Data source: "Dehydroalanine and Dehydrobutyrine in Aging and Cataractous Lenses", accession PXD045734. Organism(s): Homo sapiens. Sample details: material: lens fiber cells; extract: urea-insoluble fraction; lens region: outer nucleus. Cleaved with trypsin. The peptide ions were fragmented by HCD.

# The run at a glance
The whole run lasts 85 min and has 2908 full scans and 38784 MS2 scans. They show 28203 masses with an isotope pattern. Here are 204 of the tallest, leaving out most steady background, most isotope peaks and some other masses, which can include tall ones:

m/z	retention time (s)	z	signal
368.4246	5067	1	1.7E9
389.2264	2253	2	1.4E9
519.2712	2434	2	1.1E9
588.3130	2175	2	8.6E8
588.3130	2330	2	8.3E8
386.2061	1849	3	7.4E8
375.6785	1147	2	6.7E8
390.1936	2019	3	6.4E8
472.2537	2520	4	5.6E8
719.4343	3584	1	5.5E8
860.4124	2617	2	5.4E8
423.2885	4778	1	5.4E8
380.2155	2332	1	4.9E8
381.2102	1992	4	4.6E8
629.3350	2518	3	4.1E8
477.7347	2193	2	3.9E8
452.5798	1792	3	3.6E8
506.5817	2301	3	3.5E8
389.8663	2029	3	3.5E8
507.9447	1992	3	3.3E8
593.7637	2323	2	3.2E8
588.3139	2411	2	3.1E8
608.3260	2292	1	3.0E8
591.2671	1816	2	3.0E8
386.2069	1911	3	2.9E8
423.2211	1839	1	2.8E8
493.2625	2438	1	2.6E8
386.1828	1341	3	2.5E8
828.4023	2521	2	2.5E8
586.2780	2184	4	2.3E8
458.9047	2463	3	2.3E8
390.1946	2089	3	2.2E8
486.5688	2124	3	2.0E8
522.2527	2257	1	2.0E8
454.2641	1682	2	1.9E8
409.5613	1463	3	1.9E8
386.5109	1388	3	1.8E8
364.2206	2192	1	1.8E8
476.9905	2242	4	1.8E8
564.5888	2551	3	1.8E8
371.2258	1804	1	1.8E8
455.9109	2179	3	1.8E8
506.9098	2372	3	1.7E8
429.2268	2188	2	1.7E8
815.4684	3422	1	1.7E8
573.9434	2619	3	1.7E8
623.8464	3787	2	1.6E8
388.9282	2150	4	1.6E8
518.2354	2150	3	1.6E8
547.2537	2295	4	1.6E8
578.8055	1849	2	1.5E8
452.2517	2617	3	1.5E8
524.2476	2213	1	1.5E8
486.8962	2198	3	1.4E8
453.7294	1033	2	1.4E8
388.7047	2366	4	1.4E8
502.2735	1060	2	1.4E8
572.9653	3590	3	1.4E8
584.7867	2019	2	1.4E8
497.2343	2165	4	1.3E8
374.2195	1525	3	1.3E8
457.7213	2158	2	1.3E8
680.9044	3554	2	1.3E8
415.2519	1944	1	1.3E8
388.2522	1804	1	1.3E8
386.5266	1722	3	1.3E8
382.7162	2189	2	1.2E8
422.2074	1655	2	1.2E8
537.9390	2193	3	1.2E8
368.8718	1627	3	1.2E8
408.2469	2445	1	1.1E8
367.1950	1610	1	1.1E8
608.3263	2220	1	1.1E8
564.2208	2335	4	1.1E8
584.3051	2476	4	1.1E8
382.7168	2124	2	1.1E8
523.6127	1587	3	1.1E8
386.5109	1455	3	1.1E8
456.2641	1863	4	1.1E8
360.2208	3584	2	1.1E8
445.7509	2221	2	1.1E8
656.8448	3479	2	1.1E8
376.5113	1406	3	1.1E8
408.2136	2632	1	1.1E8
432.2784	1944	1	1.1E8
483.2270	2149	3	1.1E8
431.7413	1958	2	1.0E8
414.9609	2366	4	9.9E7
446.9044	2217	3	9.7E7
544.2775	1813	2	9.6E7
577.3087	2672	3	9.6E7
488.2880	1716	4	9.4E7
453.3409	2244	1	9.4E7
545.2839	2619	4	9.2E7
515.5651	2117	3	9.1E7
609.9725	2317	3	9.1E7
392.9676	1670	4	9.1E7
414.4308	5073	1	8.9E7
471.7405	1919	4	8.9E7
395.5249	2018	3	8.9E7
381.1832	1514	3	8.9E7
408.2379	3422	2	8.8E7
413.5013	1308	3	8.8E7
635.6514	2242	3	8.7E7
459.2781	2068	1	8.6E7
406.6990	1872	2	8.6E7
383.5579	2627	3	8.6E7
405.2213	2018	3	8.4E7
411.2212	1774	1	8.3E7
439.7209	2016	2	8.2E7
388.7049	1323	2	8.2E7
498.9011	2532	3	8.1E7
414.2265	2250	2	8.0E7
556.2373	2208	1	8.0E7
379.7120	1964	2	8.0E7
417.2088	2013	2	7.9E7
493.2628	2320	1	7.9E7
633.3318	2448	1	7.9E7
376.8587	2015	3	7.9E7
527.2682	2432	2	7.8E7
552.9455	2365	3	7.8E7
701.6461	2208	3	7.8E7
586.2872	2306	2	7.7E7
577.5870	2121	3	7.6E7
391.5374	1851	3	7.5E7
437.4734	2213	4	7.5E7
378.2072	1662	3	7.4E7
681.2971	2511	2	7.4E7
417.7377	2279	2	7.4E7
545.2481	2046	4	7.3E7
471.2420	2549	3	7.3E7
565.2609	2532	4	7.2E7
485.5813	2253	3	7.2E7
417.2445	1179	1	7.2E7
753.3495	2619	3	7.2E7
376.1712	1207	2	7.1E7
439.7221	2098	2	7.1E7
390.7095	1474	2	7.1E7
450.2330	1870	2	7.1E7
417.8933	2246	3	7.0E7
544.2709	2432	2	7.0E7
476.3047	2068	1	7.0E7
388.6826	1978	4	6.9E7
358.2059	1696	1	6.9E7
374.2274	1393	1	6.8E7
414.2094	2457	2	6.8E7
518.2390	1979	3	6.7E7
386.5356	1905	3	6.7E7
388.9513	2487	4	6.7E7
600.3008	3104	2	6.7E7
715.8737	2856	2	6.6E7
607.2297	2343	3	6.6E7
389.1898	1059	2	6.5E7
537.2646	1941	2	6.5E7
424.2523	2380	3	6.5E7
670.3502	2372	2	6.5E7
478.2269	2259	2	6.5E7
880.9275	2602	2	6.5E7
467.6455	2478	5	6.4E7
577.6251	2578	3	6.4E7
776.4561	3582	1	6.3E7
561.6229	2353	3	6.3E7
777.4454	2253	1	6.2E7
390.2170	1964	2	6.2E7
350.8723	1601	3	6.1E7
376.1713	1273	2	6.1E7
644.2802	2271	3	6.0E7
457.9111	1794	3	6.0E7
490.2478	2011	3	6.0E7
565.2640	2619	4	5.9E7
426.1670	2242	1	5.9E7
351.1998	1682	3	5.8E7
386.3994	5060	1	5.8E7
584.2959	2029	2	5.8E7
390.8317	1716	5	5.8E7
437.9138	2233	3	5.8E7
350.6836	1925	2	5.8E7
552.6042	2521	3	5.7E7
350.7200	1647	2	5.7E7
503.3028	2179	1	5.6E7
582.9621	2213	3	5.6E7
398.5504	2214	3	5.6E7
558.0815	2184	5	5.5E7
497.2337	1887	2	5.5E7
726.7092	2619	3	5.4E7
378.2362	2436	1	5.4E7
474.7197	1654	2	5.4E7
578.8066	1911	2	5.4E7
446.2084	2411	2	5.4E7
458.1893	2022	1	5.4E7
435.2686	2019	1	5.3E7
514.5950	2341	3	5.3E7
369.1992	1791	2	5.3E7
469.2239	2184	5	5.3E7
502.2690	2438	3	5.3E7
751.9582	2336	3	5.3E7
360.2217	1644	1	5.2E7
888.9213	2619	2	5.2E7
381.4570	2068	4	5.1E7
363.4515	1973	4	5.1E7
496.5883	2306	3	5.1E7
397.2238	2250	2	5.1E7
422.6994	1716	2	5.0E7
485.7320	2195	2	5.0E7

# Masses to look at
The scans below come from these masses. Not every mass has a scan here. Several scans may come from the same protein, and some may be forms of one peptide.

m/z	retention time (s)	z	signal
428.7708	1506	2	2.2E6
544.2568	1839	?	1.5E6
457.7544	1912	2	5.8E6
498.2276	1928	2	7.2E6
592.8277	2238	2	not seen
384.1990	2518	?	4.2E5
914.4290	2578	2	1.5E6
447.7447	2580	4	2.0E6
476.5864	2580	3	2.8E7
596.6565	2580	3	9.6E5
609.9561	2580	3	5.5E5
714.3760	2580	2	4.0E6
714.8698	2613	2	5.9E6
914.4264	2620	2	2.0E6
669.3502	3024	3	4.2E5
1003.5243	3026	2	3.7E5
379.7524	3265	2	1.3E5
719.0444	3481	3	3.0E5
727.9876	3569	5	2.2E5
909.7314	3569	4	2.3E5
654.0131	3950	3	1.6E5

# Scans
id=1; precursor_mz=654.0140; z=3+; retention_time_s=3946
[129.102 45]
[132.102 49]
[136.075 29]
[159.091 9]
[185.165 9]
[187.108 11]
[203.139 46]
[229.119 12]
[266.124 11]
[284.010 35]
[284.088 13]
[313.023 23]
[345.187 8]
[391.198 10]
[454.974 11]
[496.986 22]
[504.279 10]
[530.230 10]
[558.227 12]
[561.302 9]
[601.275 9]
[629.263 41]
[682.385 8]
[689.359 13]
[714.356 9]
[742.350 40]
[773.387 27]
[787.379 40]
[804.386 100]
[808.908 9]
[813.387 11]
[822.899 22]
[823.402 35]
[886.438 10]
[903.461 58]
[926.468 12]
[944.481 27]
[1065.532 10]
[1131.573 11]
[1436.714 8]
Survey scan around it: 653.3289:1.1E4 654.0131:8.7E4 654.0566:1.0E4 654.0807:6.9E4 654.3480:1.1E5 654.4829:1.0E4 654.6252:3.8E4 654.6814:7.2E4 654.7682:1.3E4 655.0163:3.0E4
Fragment matches: 132.102 y1, 203.139 y2, 682.385 y7, 944.481 y9, 391.198 b3, 504.279 b4, 561.302 b5, 689.359 b6, 345.187 b6++, 804.386 b7, 903.461 b8, 1131.573 b10, 1436.714 b13, 787.379 b14++, 822.899 b15++, 926.468 y9-H2O, 886.438 b8-NH3, 229.119 internal-DL, 266.124 internal-GHA, 823.402 b15++ 13C
Peptide call: KFDLGQDVIDFTGHALAL (very strong, 99%)

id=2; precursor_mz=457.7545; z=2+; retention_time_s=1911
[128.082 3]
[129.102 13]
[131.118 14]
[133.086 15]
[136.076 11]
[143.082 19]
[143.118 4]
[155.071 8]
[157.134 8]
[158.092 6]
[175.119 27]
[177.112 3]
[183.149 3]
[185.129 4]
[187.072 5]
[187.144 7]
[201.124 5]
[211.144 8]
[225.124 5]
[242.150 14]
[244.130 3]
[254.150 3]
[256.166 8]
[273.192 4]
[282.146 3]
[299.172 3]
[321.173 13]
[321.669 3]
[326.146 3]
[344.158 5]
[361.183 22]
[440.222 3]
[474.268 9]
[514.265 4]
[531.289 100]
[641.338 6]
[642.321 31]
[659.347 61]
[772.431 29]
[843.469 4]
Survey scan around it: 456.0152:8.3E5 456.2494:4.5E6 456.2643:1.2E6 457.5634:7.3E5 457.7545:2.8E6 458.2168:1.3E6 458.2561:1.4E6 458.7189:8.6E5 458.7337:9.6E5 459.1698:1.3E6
Fragment matches: 175.119 y1, 361.183 y3, 474.268 y4, 531.289 y5, 659.347 y6, 772.431 y7, 843.469 y8, 143.082 b2, 256.166 b3, 158.092 y1-NH3, 344.158 y3-NH3, 514.265 y5-NH3, 641.338 y6-H2O, 642.321 y6-NH3, 321.173 y6-H2O++, 157.134 internal-AL-CO, 185.129 internal-AL, 187.072 internal-GE, 242.150 internal-LQ, 299.172 internal-LQG
Peptide call: AALQGLGER (very strong, 99%)

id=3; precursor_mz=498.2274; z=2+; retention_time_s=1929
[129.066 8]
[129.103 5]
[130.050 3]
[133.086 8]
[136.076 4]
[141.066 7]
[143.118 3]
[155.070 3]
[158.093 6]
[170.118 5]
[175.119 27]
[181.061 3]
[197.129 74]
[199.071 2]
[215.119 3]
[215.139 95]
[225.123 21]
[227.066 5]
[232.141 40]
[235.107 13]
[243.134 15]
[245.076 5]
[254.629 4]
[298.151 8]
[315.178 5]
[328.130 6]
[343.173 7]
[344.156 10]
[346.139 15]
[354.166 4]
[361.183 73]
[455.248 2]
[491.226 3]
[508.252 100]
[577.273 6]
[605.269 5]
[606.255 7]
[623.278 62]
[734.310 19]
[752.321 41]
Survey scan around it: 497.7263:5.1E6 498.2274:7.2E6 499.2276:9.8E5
Fragment matches: 175.119 y1, 232.141 y2, 508.252 y4, 254.629 y4++, 623.278 y5, 752.321 y6, 158.093 y1-NH3, 491.226 y4-NH3, 605.269 y5-H2O, 606.255 y5-NH3, 734.310 y6-H2O, 227.066 internal-ED-H2O, 245.076 internal-ED
Peptide call: DKEDQ[Deamidated]FGR (weak, 55%); or DKEDFQ[Deamidated]GR (very weak, 35%)

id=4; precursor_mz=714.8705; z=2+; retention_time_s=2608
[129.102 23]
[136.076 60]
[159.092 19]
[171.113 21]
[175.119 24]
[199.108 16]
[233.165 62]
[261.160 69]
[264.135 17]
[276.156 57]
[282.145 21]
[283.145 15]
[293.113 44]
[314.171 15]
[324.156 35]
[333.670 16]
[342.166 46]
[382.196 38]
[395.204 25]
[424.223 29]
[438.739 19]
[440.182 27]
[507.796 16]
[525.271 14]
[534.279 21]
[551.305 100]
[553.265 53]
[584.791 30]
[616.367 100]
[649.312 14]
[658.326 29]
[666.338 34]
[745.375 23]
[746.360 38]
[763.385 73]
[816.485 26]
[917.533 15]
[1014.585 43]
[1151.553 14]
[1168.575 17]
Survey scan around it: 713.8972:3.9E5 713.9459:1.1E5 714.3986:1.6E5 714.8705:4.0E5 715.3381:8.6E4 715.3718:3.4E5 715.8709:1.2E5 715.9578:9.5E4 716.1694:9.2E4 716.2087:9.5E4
Fragment matches: 175.119 y1, 1168.575 y9, 584.791 y9++, 658.326 y10++, 261.160 b2, 525.271 b4, 1151.553 y9-NH3, 233.165 a2, 136.076 imm Y, 159.092 imm W
Peptide call: IFTYINSWTQR (very weak, 20%); or EYLFKVC[Carbamidomethyl]ARN[Deamidated]K (very weak, 5%); or none of these (moderate, 75%)

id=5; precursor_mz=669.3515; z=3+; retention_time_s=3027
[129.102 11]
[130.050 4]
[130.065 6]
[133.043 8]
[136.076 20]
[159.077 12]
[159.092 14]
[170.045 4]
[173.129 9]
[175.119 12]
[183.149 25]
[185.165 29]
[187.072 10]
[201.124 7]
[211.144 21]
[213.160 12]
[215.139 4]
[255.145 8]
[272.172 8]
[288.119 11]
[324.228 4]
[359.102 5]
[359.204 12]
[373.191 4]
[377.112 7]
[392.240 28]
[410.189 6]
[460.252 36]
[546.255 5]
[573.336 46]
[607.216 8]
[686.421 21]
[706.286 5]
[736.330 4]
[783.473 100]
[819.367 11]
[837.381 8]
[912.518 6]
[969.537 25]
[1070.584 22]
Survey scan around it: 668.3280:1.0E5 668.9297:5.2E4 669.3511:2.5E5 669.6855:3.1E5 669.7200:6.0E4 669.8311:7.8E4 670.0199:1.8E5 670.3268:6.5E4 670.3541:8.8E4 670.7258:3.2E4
Fragment matches: 175.119 y1, 272.172 y2, 359.204 y3, 460.252 y4, 573.336 y5, 686.421 y6, 783.473 y7, 392.240 y7++, 912.518 y8, 969.537 y9, 1070.584 y10, 213.160 b2, 373.191 b3, 736.330 b6, 837.381 b7, 255.145 y2-NH3, 819.367 b7-H2O, 185.165 a2, 159.077 internal-TG, 173.129 internal-TV-CO, 183.149 internal-PL-CO, 187.072 internal-GE, 201.124 internal-TV, 211.144 internal-PL, 215.139 internal-LT, 288.119 internal-TGE, 324.228 internal-PLL, 359.102 internal-C[Carbamidomethyl]DT-H2O, 377.112 internal-C[Carbamidomethyl]DT, 133.043 imm C(cam)
Peptide call: VIC[Carbamidomethyl]DTFTVTGEPLLTSPR (very strong, 99%)

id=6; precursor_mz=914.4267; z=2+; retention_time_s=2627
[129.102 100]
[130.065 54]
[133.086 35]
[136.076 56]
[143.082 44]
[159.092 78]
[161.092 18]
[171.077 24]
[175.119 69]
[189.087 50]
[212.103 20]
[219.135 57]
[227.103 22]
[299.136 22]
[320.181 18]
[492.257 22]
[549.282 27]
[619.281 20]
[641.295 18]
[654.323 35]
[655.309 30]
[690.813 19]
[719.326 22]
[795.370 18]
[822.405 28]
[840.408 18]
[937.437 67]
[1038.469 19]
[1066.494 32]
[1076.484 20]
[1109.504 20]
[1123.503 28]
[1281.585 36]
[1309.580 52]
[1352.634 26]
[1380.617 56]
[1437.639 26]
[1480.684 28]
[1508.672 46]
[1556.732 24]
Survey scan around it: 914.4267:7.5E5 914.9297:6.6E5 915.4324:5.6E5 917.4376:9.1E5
Fragment matches: 219.135 y2, 320.181 y3, 1556.732 y15, 143.082 b2, 654.323 b6, 822.405 b8, 937.437 b9, 1123.503 b11, 1309.580 b12, 1380.617 b13, 690.813 b13++, 1437.639 b14, 719.326 b14++, 1508.672 b15, 1281.585 a12, 1480.684 a15, 161.092 internal-TS-CO, 171.077 internal-TS-H2O, 189.087 internal-TS, 227.103 internal-EP, 159.092 imm W
Peptide call: AAEPERPADEGWAGATSL (very strong, 99%)

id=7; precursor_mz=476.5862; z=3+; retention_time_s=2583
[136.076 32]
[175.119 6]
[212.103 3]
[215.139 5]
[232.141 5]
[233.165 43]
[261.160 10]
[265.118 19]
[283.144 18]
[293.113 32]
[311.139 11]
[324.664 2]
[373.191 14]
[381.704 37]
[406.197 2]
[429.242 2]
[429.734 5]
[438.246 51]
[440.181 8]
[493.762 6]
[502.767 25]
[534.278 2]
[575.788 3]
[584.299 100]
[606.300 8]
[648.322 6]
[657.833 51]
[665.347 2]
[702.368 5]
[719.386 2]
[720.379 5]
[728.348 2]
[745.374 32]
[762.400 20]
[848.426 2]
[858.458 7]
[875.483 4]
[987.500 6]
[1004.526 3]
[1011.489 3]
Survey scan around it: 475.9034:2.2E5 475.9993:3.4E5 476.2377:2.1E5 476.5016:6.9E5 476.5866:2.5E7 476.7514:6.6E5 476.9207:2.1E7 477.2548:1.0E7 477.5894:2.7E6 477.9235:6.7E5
Fragment matches: 648.322 y5, 324.664 y5++, 875.483 y7, 438.246 y7++, 293.113 b2, 406.197 b3, 1011.489 b8, 584.299 b9++, 858.458 y7-NH3, 429.734 y7-NH3++, 575.788 b9-NH3++, 265.118 a2, 233.165 internal-LF-CO, 261.160 internal-LF, 136.076 imm Y
Peptide call: EYLFKVC[Carbamidomethyl]ARNK (very strong, 98%)

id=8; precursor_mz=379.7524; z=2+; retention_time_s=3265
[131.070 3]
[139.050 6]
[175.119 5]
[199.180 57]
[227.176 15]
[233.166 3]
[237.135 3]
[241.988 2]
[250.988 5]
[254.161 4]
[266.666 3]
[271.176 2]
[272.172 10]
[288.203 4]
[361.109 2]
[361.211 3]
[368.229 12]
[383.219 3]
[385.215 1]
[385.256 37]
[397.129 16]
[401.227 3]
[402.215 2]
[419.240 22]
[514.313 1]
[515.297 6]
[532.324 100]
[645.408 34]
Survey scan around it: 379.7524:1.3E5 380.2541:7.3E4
Fragment matches: nothing assigned
Peptide call: unknown

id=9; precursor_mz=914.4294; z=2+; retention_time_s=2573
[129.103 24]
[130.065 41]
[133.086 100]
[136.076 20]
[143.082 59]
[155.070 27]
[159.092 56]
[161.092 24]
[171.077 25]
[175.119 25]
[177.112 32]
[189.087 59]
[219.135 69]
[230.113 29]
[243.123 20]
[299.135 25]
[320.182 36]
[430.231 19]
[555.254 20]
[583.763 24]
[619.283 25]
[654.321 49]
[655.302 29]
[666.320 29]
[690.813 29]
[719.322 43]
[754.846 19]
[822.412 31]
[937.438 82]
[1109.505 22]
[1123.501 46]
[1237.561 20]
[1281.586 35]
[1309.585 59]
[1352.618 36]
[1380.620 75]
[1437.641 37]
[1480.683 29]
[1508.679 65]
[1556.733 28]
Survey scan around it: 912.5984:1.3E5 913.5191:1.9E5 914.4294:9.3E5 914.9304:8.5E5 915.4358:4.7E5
Same precursor as scan 6. Shared peaks include scan 6's b13, b13++, b14, b14++, b15, y2, y3 and y15.
Fragment matches: 219.135 y2, 320.182 y3, 1556.733 y15, 143.082 b2, 654.321 b6, 822.412 b8, 937.438 b9, 1123.501 b11, 1309.585 b12, 1380.620 b13, 690.813 b13++, 1437.641 b14, 719.322 b14++, 1508.679 b15, 754.846 b15++, 430.231 y5-H2O, 1281.586 a12, 1352.618 a13, 1480.683 a15, 161.092 internal-TS-CO, 171.077 internal-TS-H2O, 189.087 internal-TS, 230.113 internal-GAT, 666.320 internal-PERPAD, 159.092 imm W
Peptide call: AAEPERPADEGWAGATSL (very strong, 99%)

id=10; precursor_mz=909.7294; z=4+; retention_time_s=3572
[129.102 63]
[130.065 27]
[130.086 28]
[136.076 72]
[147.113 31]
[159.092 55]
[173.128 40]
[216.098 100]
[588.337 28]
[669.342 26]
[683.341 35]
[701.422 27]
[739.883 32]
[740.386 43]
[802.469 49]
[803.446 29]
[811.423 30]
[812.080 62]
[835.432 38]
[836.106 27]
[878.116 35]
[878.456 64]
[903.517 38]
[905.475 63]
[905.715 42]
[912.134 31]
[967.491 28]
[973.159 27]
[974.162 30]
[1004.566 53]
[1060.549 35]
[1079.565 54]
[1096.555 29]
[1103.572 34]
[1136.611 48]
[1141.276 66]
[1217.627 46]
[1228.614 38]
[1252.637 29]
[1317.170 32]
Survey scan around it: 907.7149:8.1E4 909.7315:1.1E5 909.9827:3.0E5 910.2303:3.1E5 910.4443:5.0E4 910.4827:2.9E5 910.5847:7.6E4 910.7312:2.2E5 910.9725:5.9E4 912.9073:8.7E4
Fragment matches: 147.113 y1, 588.337 y5, 701.422 y6, 802.469 y7, 903.517 y8, 1004.566 y9, 1079.565 y19++, 216.098 b2, 1228.614 b11, 683.341 b12++, 739.883 b13++, 1096.555 b19++, 1252.637 b22++, 835.432 b22+++, 878.116 b23+++, 129.102 y1-H2O, 130.086 y1-NH3, 905.475 parent-NH3++++, 740.386 b13++ 13C, 878.456 b23+++ 13C
Peptide call: SQLEEGREVLSHLQ[Deamidated]AQ[Deamidated]RVELQAQTTTLEQAIK (moderate, 70%); or SQLEEGREVLSHLQAQ[Deamidated]RVELQ[Deamidated]AQTTTLEQAIK (very weak, 5%); or none of these (very weak, 25%)

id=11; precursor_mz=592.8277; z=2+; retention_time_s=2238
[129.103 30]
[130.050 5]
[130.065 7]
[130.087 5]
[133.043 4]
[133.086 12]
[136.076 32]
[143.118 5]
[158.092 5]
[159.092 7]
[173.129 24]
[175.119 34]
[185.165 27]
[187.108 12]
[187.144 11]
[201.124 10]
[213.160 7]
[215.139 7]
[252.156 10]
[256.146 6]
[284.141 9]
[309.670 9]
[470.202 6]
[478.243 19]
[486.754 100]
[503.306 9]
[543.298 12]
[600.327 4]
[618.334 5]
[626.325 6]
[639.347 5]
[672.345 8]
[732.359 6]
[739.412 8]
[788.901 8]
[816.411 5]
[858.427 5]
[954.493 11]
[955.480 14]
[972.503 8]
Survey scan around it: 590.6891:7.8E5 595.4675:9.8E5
Fragment matches: 175.119 y1, 503.306 y4, 618.334 y5, 309.670 y5++, 972.503 y8, 486.754 y8++, 543.298 y9++, 213.160 b2, 158.092 y1-NH3, 600.327 y5-H2O, 672.345 y6-NH3, 858.427 y7-NH3, 954.493 y8-H2O, 955.480 y8-NH3, 478.243 y8-NH3++, 185.165 a2, 256.146 internal-PW-CO, 284.141 internal-PW, 470.202 internal-PWAD, 159.092 imm W
Peptide call: VLPWADRTAR (very strong, 99%)

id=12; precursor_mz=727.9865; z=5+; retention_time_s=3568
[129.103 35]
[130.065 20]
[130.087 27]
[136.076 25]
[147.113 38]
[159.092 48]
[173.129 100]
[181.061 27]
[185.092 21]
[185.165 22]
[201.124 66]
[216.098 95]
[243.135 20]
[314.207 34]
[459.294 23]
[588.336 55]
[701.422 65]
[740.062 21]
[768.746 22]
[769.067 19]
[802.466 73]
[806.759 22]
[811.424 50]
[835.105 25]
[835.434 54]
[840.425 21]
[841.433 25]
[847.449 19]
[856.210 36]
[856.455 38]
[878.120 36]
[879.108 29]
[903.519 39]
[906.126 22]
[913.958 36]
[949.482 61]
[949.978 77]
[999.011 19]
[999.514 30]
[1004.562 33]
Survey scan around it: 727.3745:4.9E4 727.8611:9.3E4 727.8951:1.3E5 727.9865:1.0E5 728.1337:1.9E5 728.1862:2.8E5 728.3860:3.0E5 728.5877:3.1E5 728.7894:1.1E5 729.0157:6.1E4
Fragment matches: 147.113 y1, 459.294 y4, 588.336 y5, 701.422 y6, 802.466 y7, 903.519 y8, 1004.562 y9, 216.098 b2, 768.746 b20+++, 811.424 b21+++, 835.105 b22+++, 129.103 y1-H2O, 130.087 y1-NH3, 314.207 y3-NH3, 835.434 b22+++ 13C
Peptide call: SQLEEGREVLSHLQ[Deamidated]AQRVELQAQTTTLEQAIK with an M+1 precursor (very weak, 35%); or SQLEEGREVLSHLQAQRVELQAQ[Deamidated]TTTLEQAIK with an M+1 precursor (very weak, 25%); or SQLEEGREVLSHLQ[Deamidated]AQRVELQ[Deamidated]AQTTTLEQAIK (very weak, 5%); or none of these (very weak, 35%)

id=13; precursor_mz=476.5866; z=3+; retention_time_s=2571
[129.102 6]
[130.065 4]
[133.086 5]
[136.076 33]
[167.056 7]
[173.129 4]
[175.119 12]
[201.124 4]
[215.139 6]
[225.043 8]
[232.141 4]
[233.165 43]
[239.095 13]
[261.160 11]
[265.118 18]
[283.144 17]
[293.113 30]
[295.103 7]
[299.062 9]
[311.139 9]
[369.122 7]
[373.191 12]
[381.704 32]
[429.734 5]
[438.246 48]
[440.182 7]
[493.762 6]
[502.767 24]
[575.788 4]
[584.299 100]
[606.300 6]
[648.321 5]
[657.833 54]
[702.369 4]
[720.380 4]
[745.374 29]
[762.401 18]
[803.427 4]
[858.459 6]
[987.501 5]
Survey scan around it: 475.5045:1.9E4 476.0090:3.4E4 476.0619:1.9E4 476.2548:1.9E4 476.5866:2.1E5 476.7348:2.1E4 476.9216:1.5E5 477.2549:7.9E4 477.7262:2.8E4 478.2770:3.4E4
The same precursor as scan 7 and at about the same time. Recurring here: scan 7's b2, b9++, y5 and y7++.
Fragment matches: 261.160 y2, 648.321 y5, 438.246 y7++, 293.113 b2, 584.299 b9++, 129.102 y1-H2O, 858.459 y7-NH3, 429.734 y7-NH3++, 575.788 b9-NH3++, 265.118 a2, 136.076 imm Y
Peptide call: EYLFKVC[Carbamidomethyl]ARNK (moderate, 75%); or none of these (very weak, 25%)

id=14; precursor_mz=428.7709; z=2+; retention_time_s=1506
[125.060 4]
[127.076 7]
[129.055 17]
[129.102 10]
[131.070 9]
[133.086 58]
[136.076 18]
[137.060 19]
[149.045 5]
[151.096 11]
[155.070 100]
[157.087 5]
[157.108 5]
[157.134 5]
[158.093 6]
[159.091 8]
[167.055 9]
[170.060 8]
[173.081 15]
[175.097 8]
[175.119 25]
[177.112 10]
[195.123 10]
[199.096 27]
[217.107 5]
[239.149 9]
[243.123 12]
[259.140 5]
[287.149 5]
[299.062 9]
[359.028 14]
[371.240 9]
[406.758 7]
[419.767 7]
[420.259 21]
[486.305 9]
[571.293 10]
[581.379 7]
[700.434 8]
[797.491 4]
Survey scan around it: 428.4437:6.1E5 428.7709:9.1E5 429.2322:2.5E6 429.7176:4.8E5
Fragment matches: 175.119 y1, 700.434 y6, 581.379 b5, 157.108 y1-H2O, 158.093 y1-NH3, 259.140 y2-NH3, 371.240 y3-H2O, 419.767 parent-H2O++, 420.259 parent-NH3++
Peptide call: RTPLLTR (strong, 85%); or none of these (very weak, 15%)

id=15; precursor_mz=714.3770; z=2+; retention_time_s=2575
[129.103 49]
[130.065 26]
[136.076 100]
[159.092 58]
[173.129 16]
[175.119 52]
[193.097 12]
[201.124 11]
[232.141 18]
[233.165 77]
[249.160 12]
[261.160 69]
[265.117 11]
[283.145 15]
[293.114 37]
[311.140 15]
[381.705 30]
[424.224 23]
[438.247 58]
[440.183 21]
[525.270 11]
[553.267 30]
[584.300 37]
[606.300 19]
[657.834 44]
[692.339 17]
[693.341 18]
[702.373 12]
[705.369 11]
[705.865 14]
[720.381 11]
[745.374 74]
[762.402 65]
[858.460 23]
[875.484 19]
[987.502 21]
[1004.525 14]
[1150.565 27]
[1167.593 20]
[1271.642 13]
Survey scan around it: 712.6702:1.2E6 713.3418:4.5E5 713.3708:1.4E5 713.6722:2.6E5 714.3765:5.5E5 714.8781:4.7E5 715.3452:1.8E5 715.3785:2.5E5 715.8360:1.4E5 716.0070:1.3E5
Same neutral mass as scan 7, at another charge and at about the same time. Recurring here: scan 7's b2, b9++, y7 and y7++.
Fragment matches: 261.160 y2, 875.484 y7, 438.247 y7++, 293.114 b2, 553.267 b4, 1167.593 b9, 584.300 b9++, 129.103 y1-H2O, 858.460 y7-NH3, 1150.565 b9-NH3, 265.117 a2, 525.270 a4, 705.369 parent-H2O++, 705.865 parent-NH3++, 424.224 internal-YLF, 136.076 imm Y
Peptide call: EYLFKVC[Carbamidomethyl]ARNK (moderate, 75%); or none of these (very weak, 25%)

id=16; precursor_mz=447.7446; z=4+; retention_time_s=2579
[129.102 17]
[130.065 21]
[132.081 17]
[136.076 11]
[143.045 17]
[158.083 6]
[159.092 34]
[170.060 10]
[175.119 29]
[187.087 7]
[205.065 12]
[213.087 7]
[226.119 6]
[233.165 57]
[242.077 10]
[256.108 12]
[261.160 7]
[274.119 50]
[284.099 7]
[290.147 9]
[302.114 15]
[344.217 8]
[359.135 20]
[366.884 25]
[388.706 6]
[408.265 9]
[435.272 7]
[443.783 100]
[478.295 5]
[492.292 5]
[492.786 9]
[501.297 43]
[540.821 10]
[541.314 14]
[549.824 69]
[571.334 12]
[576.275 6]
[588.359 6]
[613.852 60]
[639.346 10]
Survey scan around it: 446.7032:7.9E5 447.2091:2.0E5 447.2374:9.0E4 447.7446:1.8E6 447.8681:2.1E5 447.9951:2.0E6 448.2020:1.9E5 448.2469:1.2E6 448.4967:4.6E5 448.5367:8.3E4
Fragment matches: 175.119 y1, 588.359 y5, 344.217 y6++, 408.265 y7++, 443.783 y8++, 501.297 y9++, 549.824 y10++, 366.884 y10+++, 613.852 y12++, 261.160 b2, 571.334 y5-NH3, 435.272 y8-NH3++, 492.292 y9-H2O++, 492.786 y9-NH3++, 540.821 y10-H2O++, 541.314 y10-NH3++, 233.165 a2, 213.087 internal-PN[Deamidated], 226.119 internal-GAP, 274.119 internal-DW-CO, 302.114 internal-DW, 359.135 internal-DWG, 159.092 imm W
Peptide call: FLDWGAPN[Deamidated]AKVGSLRR (very strong, 99%)

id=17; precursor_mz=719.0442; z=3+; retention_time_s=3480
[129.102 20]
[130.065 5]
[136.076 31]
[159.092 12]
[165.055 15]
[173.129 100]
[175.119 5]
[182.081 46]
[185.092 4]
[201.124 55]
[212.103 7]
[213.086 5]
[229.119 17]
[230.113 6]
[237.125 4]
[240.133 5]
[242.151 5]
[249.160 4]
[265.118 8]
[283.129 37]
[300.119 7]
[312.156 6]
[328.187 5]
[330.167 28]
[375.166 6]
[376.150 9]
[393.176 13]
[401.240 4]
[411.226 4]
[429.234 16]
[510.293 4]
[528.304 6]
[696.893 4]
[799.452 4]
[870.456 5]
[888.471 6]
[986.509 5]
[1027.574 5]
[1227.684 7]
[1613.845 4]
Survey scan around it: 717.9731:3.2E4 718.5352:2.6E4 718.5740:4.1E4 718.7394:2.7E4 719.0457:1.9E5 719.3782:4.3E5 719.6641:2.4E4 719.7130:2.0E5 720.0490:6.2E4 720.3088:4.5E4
Fragment matches: 182.081 y1, 283.129 y2, 201.124 b2, 330.167 b3, 429.234 b4, 528.304 b5, 986.509 b9, 1227.684 b11, 265.118 y2-H2O, 393.176 y3-H2O, 312.156 b3-H2O, 411.226 b4-H2O, 510.293 b5-H2O, 1613.845 b15-H2O, 173.129 a2, 401.240 a4, 212.103 internal-QT-H2O, 229.119 internal-VE, 230.113 internal-QT, 242.151 internal-IQ, 328.187 internal-VEV, 136.076 imm Y
Peptide call: TVEVVESIEKISTESIQTY (strong, 90%)

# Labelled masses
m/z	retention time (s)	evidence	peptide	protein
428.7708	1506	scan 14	RTPLLTR	HUWE1
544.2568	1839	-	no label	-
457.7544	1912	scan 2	AALQGLGER	BFSP1
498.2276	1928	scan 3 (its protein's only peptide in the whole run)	DKEDQ[Deamidated]FGR (uncertain)	INVS, if the peptide is right (rests on one peptide)
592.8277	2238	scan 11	VLPWADRTAR	LGSN
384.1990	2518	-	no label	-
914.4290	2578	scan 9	AAEPERPADEGWAGATSL	BFSP1
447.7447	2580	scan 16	FLDWGAPN[Deamidated]AKVGSLRR	CRYGB
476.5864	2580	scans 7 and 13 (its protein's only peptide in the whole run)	EYLFKVC[Carbamidomethyl]ARNK	TTN (rests on one peptide)
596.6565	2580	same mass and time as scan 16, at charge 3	FLDWGAPN[Deamidated]AKVGSLRR	CRYGB
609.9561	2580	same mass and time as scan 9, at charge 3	AAEPERPADEGWAGATSL	BFSP1
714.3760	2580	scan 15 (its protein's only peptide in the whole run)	EYLFKVC[Carbamidomethyl]ARNK (uncertain)	TTN, if the peptide is right (rests on one peptide)
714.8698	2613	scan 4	IFTYINSWTQR (only a guess)	-
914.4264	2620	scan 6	AAEPERPADEGWAGATSL	BFSP1
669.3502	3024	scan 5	VIC[Carbamidomethyl]DTFTVTGEPLLTSPR	LGSN
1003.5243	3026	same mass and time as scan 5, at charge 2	VIC[Carbamidomethyl]DTFTVTGEPLLTSPR	LGSN
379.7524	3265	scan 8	no label	-
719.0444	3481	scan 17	TVEVVESIEKISTESIQTY	BFSP1
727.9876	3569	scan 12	SQLEEGREVLSHLQ[Deamidated]AQRVELQAQTTTLEQAIK with an M+1 precursor (only a guess)	BFSP1, if the peptide is right
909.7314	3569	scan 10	SQLEEGREVLSHLQ[Deamidated]AQ[Deamidated]RVELQAQTTTLEQAIK (uncertain)	BFSP1, if the peptide is right
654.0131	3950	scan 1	KFDLGQDVIDFTGHALAL	GDI1 (or a close relative)

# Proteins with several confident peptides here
- Scans 2, 6, 9 and 17: 3 peptides of Filensin (BFSP1, Q12934). These scans cover residues 24-50 and 621-639 of its 665 residues. Scans 10 and 12 may belong here too.
- Scans 5 and 11: 2 peptides of Lengsin (LGSN, Q5TDP6). These scans cover residues 158-185 of its 509 residues.